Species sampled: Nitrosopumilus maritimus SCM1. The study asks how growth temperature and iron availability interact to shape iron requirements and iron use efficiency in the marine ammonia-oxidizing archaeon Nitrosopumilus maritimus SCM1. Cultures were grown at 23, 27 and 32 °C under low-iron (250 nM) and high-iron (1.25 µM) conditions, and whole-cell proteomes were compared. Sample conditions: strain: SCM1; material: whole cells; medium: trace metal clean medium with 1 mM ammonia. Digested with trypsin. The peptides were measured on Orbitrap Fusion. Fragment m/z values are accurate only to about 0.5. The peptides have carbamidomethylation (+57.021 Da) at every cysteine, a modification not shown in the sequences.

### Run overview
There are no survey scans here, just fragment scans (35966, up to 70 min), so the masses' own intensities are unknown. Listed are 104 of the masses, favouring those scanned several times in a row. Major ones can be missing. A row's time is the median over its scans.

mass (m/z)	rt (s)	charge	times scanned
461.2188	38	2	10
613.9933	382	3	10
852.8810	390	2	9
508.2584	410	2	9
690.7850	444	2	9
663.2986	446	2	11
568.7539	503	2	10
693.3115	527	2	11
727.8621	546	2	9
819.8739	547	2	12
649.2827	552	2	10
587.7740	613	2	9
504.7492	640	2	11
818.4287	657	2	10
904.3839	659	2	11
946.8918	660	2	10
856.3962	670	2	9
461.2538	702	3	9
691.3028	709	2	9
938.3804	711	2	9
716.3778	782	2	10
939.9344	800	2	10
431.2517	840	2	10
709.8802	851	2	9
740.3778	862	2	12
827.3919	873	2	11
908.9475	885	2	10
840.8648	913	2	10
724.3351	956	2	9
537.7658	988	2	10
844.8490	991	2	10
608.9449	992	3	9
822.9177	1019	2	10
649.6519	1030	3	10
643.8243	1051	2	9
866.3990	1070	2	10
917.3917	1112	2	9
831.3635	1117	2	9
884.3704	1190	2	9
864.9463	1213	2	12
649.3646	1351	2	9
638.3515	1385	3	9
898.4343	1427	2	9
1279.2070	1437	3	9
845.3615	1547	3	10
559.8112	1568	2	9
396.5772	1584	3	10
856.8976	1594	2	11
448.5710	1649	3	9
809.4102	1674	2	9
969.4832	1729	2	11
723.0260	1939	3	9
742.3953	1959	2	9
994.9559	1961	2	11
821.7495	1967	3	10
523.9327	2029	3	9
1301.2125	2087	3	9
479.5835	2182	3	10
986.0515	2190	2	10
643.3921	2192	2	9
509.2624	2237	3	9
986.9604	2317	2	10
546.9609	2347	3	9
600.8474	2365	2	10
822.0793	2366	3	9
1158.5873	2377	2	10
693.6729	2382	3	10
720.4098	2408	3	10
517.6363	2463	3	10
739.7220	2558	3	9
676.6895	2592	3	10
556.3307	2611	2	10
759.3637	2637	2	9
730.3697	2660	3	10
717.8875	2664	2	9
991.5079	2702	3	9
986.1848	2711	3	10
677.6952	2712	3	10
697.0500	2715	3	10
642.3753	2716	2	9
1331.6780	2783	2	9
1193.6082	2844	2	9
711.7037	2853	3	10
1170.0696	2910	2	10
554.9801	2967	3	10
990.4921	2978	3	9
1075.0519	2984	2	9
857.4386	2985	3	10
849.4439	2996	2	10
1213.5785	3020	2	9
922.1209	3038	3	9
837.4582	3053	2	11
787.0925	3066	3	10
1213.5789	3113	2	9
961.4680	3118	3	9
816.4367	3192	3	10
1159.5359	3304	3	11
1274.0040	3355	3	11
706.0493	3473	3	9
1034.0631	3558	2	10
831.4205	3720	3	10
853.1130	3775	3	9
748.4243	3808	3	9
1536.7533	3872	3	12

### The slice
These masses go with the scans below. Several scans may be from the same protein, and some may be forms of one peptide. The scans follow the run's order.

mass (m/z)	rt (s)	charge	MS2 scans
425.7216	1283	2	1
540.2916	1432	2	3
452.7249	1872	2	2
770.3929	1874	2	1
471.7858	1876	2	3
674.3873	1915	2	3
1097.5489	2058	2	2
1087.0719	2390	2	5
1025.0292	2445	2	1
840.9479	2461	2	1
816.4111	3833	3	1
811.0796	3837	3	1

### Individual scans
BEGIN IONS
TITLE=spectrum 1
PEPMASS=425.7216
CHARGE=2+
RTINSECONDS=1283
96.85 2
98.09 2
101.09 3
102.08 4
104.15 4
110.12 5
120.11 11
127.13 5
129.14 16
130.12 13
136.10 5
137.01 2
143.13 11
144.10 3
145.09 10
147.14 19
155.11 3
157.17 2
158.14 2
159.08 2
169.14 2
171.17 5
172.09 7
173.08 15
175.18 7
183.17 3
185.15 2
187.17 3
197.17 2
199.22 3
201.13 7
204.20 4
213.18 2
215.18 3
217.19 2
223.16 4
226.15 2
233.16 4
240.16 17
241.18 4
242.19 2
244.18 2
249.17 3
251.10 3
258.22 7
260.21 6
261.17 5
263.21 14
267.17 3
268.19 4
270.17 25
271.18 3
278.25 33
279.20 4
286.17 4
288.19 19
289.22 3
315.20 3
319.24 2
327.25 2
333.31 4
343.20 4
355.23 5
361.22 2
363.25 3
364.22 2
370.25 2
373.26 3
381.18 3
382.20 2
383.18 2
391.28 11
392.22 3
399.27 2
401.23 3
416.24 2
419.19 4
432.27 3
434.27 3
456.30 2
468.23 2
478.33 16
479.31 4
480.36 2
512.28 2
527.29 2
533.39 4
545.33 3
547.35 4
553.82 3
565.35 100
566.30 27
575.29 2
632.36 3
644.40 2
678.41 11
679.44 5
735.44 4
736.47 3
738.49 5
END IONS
Peptide candidates:
- DGISSLMK, very strong, 99%
Protein: NAD-dependent epimerase/dehydratase (Nmar_0168, A9A1U3)
Peak labels:
imm(M) 104.15
y(1)-H2O 129.14
a(2) 145.09
y(1) 147.14
b(2)-H2O 155.11
b(2) 173.08
a(3) 258.22
y(2)-H2O 260.21
b(3)-H2O 268.19
y(2) 278.25
b(3) 286.17
b(4)-H2O 355.23
y(3) 391.28
y(3) 13C 392.22
y(4) 478.33
y(4) 13C 479.31
y(5)-H2O 547.35
y(5) 565.35
y(5) 13C 566.30
y(6) 678.41
y(6) 13C 679.44
y(7) 735.44

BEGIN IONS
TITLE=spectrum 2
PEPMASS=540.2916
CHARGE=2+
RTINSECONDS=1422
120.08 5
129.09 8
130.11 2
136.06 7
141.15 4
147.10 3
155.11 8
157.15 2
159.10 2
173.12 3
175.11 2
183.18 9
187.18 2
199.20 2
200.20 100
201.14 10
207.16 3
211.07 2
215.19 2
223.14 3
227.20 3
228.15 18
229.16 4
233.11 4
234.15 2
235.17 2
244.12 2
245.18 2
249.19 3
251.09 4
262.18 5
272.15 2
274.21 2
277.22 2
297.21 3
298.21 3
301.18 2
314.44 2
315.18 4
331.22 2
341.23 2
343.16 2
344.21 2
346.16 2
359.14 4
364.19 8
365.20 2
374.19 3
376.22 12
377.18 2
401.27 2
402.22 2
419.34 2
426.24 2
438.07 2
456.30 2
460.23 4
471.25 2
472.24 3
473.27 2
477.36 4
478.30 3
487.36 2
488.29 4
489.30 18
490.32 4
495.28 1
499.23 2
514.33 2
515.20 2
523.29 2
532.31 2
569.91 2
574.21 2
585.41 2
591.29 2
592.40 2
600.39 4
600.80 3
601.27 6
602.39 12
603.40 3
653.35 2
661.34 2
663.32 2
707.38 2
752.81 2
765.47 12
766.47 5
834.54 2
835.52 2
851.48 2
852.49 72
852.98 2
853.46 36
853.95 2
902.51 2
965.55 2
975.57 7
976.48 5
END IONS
Peptide candidates:
- NISYLLNDK, very strong, 99%
Protein: NAD-dependent epimerase/dehydratase (Nmar_0168, A9A1U3)
Peak labels:
y(1)-H2O 129.09
imm(Y) 136.06
y(1) 147.10
a(2) 200.20
b(2)-NH3 211.07
b(2) 228.15
y(2)-H2O 244.12
y(2) 262.18
b(3)-H2O 297.21
b(3)-NH3 298.21
b(3) 315.18
y(3)-NH3 359.14
y(3) 376.22
y(3) 13C 377.18
b(4)-H2O 460.23
y(4)-NH3 472.24
b(4) 478.30
y(4) 489.30
y(4) 13C 490.32
b(5) 591.29
y(5) 602.39
y(5) 13C 603.40
y(6) 765.47
y(6) 13C 766.47
y(7)-NH3 835.52
y(7) 852.49

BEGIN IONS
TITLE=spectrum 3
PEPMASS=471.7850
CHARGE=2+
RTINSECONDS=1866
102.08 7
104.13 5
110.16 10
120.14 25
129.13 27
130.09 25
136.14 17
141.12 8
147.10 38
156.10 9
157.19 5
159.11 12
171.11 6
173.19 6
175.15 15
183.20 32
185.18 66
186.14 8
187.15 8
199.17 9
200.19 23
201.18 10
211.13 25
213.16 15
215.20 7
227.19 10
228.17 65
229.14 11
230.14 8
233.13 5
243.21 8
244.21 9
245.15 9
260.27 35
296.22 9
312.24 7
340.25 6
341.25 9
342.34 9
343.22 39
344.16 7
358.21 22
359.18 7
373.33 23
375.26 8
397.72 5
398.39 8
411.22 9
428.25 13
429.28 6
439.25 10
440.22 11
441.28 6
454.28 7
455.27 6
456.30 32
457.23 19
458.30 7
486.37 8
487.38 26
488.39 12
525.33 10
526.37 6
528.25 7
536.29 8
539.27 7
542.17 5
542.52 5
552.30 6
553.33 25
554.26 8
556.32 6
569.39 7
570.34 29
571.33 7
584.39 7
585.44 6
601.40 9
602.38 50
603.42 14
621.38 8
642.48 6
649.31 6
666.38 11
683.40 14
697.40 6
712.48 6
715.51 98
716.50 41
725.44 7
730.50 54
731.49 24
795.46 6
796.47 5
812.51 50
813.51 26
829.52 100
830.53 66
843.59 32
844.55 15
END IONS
Peptide candidates:
- INLDNLIK, very strong, 99%
Protein: Polyprenyl synthetase (Nmar_0287, A9A3Z9)
Peak labels:
y(1)-H2O 129.13
y(1) 147.10
a(2) 200.19
b(2)-NH3 211.13
b(2) 228.17
y(2)-NH3 243.21
y(4)++ 244.21
y(2) 260.27
b(3) 341.25
y(3) 373.33
a(4) 428.25
b(4)-NH3 439.25
b(4) 456.30
y(4) 487.38
b(5)-H2O 552.30
b(5)-NH3 553.33
b(5)-NH3 13C 554.26
b(5) 570.34
b(5) 13C 571.33
y(5)-H2O 584.39
y(5) 602.38
y(5) 13C 603.42
b(6)-NH3 666.38
b(6) 683.40
y(6)-H2O 697.40
y(6) 715.51
y(6) 13C 716.50
y(7) 829.52
y(7) 13C 830.53

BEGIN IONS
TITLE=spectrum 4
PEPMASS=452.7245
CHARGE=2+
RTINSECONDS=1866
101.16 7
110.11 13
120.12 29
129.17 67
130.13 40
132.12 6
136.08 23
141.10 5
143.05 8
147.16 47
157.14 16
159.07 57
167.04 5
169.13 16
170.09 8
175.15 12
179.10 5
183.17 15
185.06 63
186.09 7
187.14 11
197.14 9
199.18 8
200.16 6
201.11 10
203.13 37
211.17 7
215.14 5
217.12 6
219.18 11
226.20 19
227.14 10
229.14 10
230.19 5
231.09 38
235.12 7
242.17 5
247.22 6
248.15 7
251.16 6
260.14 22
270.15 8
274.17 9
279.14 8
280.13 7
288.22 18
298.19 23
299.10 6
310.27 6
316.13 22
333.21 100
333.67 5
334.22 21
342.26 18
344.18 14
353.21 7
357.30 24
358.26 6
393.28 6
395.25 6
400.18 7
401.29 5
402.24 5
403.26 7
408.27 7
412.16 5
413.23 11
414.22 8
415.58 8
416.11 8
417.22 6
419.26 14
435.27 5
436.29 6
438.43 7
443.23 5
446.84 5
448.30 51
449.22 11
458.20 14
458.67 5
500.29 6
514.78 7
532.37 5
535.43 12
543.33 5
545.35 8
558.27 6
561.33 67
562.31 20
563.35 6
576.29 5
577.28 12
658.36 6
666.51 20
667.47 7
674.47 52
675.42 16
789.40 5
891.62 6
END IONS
Peptide candidates:
- DDLLDWK, very strong, 99%
Protein: Polyprenyl synthetase (Nmar_0287, A9A3Z9)
Peak labels:
y(1)-H2O 129.17
y(1) 147.16
imm(W) 159.07
a(2) 203.13
b(2) 231.09
a(3) 316.13
y(2) 333.21
b(3) 344.18
y(3) 448.30
y(3) 13C 449.22
y(4)-H2O 543.33
y(4) 561.33
y(4) 13C 562.31
y(5) 674.47
y(5) 13C 675.42
y(6) 789.40

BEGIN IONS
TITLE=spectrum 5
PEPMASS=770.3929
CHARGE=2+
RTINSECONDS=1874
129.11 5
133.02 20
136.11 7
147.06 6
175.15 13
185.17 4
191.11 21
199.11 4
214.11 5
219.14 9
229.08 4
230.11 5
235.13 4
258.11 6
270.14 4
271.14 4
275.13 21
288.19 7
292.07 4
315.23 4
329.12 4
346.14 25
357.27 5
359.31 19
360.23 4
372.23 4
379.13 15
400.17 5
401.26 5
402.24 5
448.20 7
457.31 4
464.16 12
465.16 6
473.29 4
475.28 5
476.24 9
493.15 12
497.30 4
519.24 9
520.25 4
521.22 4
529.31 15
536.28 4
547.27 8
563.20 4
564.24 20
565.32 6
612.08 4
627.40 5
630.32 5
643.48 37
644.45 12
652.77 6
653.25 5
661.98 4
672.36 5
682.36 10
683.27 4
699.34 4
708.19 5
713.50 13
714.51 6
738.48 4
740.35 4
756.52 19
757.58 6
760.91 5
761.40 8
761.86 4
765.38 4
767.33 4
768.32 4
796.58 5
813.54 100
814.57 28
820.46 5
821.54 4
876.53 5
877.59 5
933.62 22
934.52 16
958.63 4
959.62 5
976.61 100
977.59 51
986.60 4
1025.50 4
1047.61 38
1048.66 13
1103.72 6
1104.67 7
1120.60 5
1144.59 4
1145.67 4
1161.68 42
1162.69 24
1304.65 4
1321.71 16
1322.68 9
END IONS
Peptide candidates:
- AFCNAYGINGIALR, very strong, 99%
Protein: NAD-dependent epimerase/dehydratase (Nmar_0168, A9A1U3)
Peak labels:
imm(Y) 136.11
y(1) 175.15
a(2) 191.11
b(2) 219.14
y(2) 288.19
y(3) 359.31
y(3) 13C 360.23
b(3) 379.13
b(4)-H2O 475.28
b(4)-NH3 476.24
b(4) 493.15
y(5) 529.31
a(5) 536.28
b(5)-NH3 547.27
b(5) 564.24
b(5) 13C 565.32
y(6) 643.48
y(6) 13C 644.45
a(6) 699.34
y(7)-H2O 738.48
y(7) 756.52
y(7) 13C 757.58
b(7)-NH3 767.33
y(8)-NH3 796.58
y(8) 813.54
y(8) 13C 814.57
y(9)-H2O 958.63
y(9)-NH3 959.62
y(9) 976.61
y(9) 13C 977.59
y(10) 1047.61
y(10) 13C 1048.66
y(11) 1161.68
y(11) 13C 1162.69
y(12)-NH3 1304.65
y(12) 1321.71
y(12) 13C 1322.68

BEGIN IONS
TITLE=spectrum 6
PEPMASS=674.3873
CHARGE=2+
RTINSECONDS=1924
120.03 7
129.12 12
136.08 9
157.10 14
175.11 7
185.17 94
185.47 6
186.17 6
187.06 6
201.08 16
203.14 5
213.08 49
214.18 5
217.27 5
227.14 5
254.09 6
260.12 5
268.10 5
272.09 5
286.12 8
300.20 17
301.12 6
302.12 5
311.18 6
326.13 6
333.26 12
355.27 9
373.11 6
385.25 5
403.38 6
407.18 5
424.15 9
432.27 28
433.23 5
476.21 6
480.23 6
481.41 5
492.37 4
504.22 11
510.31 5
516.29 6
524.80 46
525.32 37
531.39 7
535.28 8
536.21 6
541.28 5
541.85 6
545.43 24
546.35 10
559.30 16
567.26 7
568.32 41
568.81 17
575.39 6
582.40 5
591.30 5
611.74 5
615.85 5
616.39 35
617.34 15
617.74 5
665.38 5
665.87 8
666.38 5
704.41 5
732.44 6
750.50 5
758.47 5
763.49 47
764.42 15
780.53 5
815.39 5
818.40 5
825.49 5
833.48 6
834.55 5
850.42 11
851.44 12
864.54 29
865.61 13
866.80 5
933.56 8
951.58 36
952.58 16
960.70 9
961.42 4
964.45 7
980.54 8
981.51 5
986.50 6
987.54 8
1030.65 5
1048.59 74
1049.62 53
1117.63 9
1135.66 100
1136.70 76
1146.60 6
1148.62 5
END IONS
Peptide candidates:
- VISPSTFAIVASR, very strong, 99%
Protein: Diphthine synthase (Nmar_1297, A9A1L4)
Peak labels:
imm(F) 120.03
y(1)-H2O 157.10
y(1) 175.11
a(2) 185.17
b(2) 213.08
b(3) 300.20
y(3) 333.26
y(4) 432.27
y(4) 13C 433.23
y(10)++ 524.80
y(5) 545.43
y(5) 13C 546.35
y(11)-H2O++ 559.30
b(6)-H2O 567.26
y(11)++ 568.32
y(6) 616.39
y(6) 13C 617.34
a(7) 704.41
b(7) 732.44
y(7) 763.49
y(7) 13C 764.42
y(8) 864.54
y(8) 13C 865.61
y(9)-H2O 933.56
y(9) 951.58
y(9) 13C 952.58
y(10)-H2O 1030.65
y(10) 1048.59
y(10) 13C 1049.62
y(11)-H2O 1117.63
y(11) 1135.66
y(11) 13C 1136.70

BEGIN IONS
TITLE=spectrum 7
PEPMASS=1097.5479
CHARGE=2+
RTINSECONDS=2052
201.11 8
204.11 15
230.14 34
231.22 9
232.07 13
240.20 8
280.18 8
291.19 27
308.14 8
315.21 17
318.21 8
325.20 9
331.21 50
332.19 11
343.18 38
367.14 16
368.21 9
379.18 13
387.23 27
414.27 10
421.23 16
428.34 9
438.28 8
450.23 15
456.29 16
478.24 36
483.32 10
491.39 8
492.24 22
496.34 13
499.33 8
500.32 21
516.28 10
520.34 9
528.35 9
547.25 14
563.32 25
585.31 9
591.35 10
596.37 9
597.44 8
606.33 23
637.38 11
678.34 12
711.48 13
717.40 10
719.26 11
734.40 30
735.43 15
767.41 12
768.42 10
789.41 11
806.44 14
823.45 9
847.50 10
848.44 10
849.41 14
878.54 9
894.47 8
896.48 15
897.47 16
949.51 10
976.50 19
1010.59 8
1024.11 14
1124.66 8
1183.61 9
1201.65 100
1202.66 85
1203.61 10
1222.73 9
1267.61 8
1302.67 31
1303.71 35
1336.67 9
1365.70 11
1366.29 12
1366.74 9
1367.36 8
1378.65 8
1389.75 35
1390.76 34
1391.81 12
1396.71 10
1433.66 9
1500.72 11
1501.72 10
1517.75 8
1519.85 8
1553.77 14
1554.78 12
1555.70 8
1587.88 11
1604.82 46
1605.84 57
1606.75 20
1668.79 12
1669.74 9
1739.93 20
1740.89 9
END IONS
Peptide candidates:
- TGAIIANGTEEQIEGLTEYGK, strong, 90%
Protein: Polyprenyl synthetase (Nmar_0287, A9A3Z9)
Peak labels:
y(2) 204.11
b(3) 230.14
a(4) 315.21
b(4)-H2O 325.20
b(4) 343.18
y(3) 367.14
a(5) 428.34
b(5)-H2O 438.28
b(5) 456.29
y(4)-H2O 478.24
y(4) 496.34
a(6) 499.33
y(7) 767.41
y(8) 896.48
y(12)-NH3 1378.65
y(14) 1553.77
y(14) 13C 1554.78

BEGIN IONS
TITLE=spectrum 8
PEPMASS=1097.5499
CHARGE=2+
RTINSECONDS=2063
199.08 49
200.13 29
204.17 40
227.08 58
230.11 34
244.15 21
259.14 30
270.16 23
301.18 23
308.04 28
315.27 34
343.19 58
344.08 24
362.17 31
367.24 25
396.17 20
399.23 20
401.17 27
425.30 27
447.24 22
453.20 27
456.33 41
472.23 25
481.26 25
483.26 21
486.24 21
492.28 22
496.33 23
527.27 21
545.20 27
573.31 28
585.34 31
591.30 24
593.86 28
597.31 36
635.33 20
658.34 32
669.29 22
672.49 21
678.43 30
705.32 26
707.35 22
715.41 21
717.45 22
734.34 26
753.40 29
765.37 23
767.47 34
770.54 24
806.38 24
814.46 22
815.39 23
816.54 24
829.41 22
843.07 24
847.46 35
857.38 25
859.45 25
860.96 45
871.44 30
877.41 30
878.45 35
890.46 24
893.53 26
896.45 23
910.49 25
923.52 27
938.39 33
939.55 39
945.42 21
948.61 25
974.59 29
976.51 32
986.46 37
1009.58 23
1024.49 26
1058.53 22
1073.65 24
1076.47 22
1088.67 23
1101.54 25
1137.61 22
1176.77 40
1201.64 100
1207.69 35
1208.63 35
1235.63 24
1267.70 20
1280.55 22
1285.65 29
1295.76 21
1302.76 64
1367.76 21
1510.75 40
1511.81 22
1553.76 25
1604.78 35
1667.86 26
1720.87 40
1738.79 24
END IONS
Same precursor as scan 7 and at about the same time. Recurring here: that scan's b(4), b(5), y(2), y(3), y(4), y(7), y(8) and y(14).
Peptide candidates:
- TGAIIANGTEEQIEGLTEYGK, very strong, 99%
Protein: Polyprenyl synthetase (Nmar_0287, A9A3Z9)
Peak labels:
y(2) 204.17
b(3) 230.11
a(4) 315.27
b(4) 343.19
y(3) 367.24
b(5) 456.33
y(4) 496.33
b(6) 527.27
y(5) 597.31
y(7) 767.47
y(8)-H2O 878.45
y(8) 896.45
b(10)-H2O 910.49
y(9) 1009.58
precursor-H2O++ 1088.67
y(10) 1137.61
y(14) 1553.76
y(15) 1667.86
y(16) 1738.79

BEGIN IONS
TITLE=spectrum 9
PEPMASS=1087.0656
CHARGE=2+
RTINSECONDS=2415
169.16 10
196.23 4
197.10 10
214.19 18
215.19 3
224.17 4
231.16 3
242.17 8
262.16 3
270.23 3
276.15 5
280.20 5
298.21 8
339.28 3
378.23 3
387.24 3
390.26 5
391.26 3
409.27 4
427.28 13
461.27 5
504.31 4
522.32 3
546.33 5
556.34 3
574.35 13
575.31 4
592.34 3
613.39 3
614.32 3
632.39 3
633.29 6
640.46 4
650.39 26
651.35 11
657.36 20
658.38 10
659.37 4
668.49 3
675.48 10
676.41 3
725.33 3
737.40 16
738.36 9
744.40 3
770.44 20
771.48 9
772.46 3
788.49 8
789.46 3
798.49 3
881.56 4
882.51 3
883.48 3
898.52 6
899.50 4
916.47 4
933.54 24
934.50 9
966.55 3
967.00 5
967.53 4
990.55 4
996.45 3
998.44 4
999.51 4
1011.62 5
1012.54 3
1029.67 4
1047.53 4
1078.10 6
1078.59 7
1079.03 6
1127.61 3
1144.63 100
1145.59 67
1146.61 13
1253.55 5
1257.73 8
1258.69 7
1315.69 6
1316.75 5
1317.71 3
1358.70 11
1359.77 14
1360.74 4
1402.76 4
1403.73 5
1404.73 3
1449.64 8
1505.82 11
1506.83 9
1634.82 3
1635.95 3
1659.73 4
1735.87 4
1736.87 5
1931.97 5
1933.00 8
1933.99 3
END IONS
Peptide candidates:
- QIPVTEFTIPNPVSPYGADK, very strong, 99%
Protein: NAD-dependent epimerase/dehydratase (Nmar_0168, A9A1U3)
Peak labels:
a(2) 214.19
b(2)-H2O 224.17
b(2) 242.17
y(2) 262.16
b(3) 339.28
y(4) 390.26
b(5)-NH3 522.32
y(6)-H2O 632.39
y(6)-NH3 633.29
a(6) 640.46
y(6) or b(6)-H2O 650.39
b(6) 668.49
y(7) 737.40
y(7) 13C 738.36
b(7)-NH3 798.49
b(8)-H2O 898.52
y(9) 933.54
y(9) 13C 934.50
y(18)++ 966.55
b(9)-H2O 1011.62
b(9) 1029.67
y(10) 1047.53
precursor-H2O++ 1078.10
y(11)-NH3 1127.61
y(11) 1144.63
y(11) 13C 1145.59
y(12) 1257.73
y(12) 13C 1258.69
y(13) 1358.70
y(14) 1505.82
y(15) 1634.82
y(15) 13C 1635.95
y(16) 1735.87
y(16) 13C 1736.87
y(18) 1931.97

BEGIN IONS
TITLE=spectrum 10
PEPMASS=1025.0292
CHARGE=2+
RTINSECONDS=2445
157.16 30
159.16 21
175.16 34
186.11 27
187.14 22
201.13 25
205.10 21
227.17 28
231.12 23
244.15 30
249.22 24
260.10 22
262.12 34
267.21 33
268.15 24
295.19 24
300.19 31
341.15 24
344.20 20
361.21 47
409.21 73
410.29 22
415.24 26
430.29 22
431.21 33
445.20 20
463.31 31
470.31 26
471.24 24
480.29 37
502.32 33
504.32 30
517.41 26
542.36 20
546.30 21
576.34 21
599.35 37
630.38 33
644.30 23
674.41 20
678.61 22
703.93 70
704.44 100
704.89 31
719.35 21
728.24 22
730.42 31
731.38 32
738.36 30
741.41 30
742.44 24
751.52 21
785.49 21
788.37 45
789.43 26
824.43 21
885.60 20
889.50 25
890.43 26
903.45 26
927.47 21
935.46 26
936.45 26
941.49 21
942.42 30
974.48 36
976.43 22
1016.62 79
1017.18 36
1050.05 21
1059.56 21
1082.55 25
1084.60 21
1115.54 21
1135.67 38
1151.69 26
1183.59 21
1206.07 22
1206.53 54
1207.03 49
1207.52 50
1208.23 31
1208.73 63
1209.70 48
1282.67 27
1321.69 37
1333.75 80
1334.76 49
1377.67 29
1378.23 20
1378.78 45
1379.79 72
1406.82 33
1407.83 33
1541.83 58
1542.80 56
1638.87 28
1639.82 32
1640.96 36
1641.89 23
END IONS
Peptide candidates:
- FFNVYGLGQSNAYAGVITK, very strong, 99%
Protein: NAD-dependent epimerase/dehydratase (Nmar_0168, A9A1U3)
Peak labels:
y(2)-NH3 231.12
a(2) 267.21
b(2) 295.19
y(3)-NH3 344.20
y(3) 361.21
b(3) 409.21
b(3) 13C 410.29
y(5) 517.41
y(11)++ 576.34
b(6) 728.24
y(7) 751.52
b(7)-NH3 824.43
y(11) 1151.69
y(12) 1208.73
y(12) 13C 1209.70
y(13) 1321.69
y(14) 1378.78
y(15) 1541.83
y(15) 13C 1542.80
y(16) 1640.96
y(16) 13C 1641.89

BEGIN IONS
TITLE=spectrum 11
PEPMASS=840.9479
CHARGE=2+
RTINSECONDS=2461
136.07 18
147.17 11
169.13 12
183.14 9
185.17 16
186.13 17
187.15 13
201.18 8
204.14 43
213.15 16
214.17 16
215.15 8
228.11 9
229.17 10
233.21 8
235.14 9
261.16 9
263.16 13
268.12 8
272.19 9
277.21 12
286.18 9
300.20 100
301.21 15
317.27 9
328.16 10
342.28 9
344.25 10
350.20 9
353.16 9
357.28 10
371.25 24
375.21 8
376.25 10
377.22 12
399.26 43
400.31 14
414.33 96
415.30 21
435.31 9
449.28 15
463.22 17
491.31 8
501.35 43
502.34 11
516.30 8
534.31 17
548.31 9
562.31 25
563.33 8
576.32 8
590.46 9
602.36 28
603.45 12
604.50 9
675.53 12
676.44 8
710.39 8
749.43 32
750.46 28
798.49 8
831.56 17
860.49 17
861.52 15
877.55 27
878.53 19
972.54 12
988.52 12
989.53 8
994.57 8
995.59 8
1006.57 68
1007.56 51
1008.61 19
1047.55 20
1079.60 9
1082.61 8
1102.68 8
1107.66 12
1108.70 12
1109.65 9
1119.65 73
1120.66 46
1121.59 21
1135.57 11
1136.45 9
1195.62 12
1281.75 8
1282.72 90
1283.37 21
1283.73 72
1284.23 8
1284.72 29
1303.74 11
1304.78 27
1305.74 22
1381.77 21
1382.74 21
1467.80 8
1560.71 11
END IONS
Peptide candidates:
- ADIVYLEQFTSPIGK, very strong, 99%
Protein: Diphthine synthase (Nmar_1297, A9A1L4)
Peak labels:
imm(Y) 136.07
y(1) 147.17
b(2)-H2O 169.13
y(2)-H2O 186.13
y(2) 204.14
a(3) 272.19
b(3) 300.20
y(3) 317.27
a(4) 371.25
y(7)++ 375.21
b(4) 399.26
b(4) 13C 400.31
y(4) 414.33
y(4) 13C 415.30
y(5) 501.35
y(5) 13C 502.34
a(5) 534.31
b(5) 562.31
b(5) 13C 563.33
y(6) 602.36
y(6) 13C 603.45
b(6) 675.53
y(7) 749.43
y(8)-NH3 860.49
y(8) 877.55
y(8) 13C 878.53
y(9)-H2O 988.52
y(9) 1006.57
y(9) 13C 1007.56
b(9) 1079.60
y(10) 1119.65
y(10) 13C 1120.66
y(11) 1282.72
y(12) 1381.77
y(12) 13C 1382.74

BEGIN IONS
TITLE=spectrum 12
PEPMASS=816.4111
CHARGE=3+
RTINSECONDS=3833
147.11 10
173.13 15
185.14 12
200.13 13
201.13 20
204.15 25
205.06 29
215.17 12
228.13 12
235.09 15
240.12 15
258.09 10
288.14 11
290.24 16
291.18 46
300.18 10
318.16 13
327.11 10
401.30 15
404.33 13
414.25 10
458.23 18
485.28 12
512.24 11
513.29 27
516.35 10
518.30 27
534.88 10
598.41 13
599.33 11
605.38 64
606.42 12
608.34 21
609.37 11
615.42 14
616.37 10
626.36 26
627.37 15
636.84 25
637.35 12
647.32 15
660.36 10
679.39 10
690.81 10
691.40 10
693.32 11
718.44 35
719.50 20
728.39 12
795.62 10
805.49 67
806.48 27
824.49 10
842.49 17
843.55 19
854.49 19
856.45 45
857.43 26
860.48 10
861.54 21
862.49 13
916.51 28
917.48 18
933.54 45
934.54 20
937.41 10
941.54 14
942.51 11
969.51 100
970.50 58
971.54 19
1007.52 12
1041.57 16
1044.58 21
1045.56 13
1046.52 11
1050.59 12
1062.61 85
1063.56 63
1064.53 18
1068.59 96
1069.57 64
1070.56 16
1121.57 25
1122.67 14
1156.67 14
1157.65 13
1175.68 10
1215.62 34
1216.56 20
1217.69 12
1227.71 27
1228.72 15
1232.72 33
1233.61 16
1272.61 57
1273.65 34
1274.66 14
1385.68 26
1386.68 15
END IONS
Peptide candidates:
- DFIHIDDLVM(+15.99)GIEQSISNISGK, very strong, 99%
Protein: NAD-dependent epimerase/dehydratase (Nmar_0168, A9A1U3)
Peak labels:
y(1) 147.11
y(2) 204.15
y(3) 291.18
y(4) 404.33
b(8)++ or a(4) 485.28
b(4) 513.29
y(5) 518.30
b(9)++ 534.88
a(5) 598.41
y(6) 605.38
y(6) 13C 606.42
b(5) 626.36
b(11)++ 636.84
b(12)++ 693.32
y(7) 718.44
y(7) 13C 719.50
y(8) 805.49
y(8) 13C 806.48
b(7) 856.45
b(7) 13C 857.43
y(9)-NH3 916.51
y(9)-NH3 13C 917.48
y(9) 933.54
y(9) 13C 934.54
a(8) 941.54
b(8) 969.51
b(8) 13C 970.50
y(10)-H2O 1044.58
b(9)-H2O 1050.59
y(10) 1062.61
y(10) 13C 1063.56
b(9) 1068.59
b(9) 13C 1069.57
y(11) 1175.68
b(10) 1215.62
b(10) 13C 1216.56
y(12) 1232.72
y(12) 13C 1233.61
b(11) 1272.61
b(11) 13C 1273.65
b(12) 1385.68
b(12) 13C 1386.68

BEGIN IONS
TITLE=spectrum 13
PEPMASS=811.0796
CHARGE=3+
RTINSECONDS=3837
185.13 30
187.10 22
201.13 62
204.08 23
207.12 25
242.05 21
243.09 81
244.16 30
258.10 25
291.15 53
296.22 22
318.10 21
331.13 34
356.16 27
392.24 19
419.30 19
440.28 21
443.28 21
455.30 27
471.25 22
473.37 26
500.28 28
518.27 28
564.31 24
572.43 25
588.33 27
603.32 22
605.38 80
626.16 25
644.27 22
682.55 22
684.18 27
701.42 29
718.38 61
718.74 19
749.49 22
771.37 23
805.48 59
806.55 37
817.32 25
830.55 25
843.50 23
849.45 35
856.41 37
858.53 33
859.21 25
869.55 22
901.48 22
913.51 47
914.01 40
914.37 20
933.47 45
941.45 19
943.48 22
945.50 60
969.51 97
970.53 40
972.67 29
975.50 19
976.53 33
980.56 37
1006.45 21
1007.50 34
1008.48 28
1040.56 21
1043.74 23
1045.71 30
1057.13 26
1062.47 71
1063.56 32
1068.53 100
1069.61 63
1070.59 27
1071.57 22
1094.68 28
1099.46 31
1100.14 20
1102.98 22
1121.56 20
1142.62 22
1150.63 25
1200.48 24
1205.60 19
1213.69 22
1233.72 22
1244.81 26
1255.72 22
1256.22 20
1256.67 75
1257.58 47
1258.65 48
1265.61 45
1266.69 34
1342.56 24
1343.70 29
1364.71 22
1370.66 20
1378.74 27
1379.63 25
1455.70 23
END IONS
Compared with scan 12, the neutral mass is about 15.99 Da lighter. The peaks in common include that scan's y(2), y(3), y(5), y(6), y(7), y(8), y(9) and y(10). Moved by the same mass: scan 12's b(11) to 1256.67.
Peptide candidates:
- DFIHIDDLVMGIEQSISNISGK, very strong, 99%
Protein: NAD-dependent epimerase/dehydratase (Nmar_0168, A9A1U3)
Peak labels:
y(2)-NH3 187.10
y(2) 204.08
y(3) 291.15
y(5)-H2O 500.28
y(5) 518.27
y(11)++ or y(6)-NH3 588.33
y(6) 605.38
y(13)++ 682.55
y(7)-NH3 701.42
y(7) 718.38
y(8) 805.48
y(8) 13C 806.55
b(7) 856.41
b(16)++ 914.01
y(9) 933.47
a(8) 941.45
b(8) 969.51
b(8) 13C 970.53
a(9) 1040.56
y(10) 1062.47
y(10) 13C 1063.56
b(9) 1068.53
b(9) 13C 1069.61
b(11) 1256.67
b(11) 13C 1257.58

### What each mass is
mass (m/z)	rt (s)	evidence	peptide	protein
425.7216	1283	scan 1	DGISSLMK	NAD-dependent epimerase/dehydratase (A9A1U3)
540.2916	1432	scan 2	NISYLLNDK	NAD-dependent epimerase/dehydratase (A9A1U3)
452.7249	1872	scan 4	DDLLDWK	Polyprenyl synthetase (A9A3Z9)
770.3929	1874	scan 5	AFCNAYGINGIALR	NAD-dependent epimerase/dehydratase (A9A1U3)
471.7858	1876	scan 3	INLDNLIK	Polyprenyl synthetase (A9A3Z9)
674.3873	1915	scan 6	VISPSTFAIVASR	Diphthine synthase (A9A1L4)
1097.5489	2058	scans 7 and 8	TGAIIANGTEEQIEGLTEYGK	Polyprenyl synthetase (A9A3Z9)
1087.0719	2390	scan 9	QIPVTEFTIPNPVSPYGADK	NAD-dependent epimerase/dehydratase (A9A1U3)
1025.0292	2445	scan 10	FFNVYGLGQSNAYAGVITK	NAD-dependent epimerase/dehydratase (A9A1U3)
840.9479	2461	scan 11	ADIVYLEQFTSPIGK	Diphthine synthase (A9A1L4)
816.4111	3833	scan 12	DFIHIDDLVM(+15.99)GIEQSISNISGK	NAD-dependent epimerase/dehydratase (A9A1U3)
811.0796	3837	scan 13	DFIHIDDLVMGIEQSISNISGK	NAD-dependent epimerase/dehydratase (A9A1U3)

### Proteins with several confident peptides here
- Scans 1, 2, 5, 9, 10, 12 and 13: 6 peptides of NAD-dependent epimerase/dehydratase (Nmar_0168, A9A1U3). These scans cover residues 39-47, 127-146, 155-187, 209-230 and 296-303 of its 308 residues.
- Scans 3, 4, 7 and 8: 3 peptides of Polyprenyl synthetase (Nmar_0287, A9A3Z9). These scans cover residues 186-206, 216-222 and 270-277 of its 283 residues.
- Scans 6 and 11: 2 peptides of Diphthine synthase (Nmar_1297, A9A1L4). These scans cover residues 26-40 and 192-204 of its 345 residues.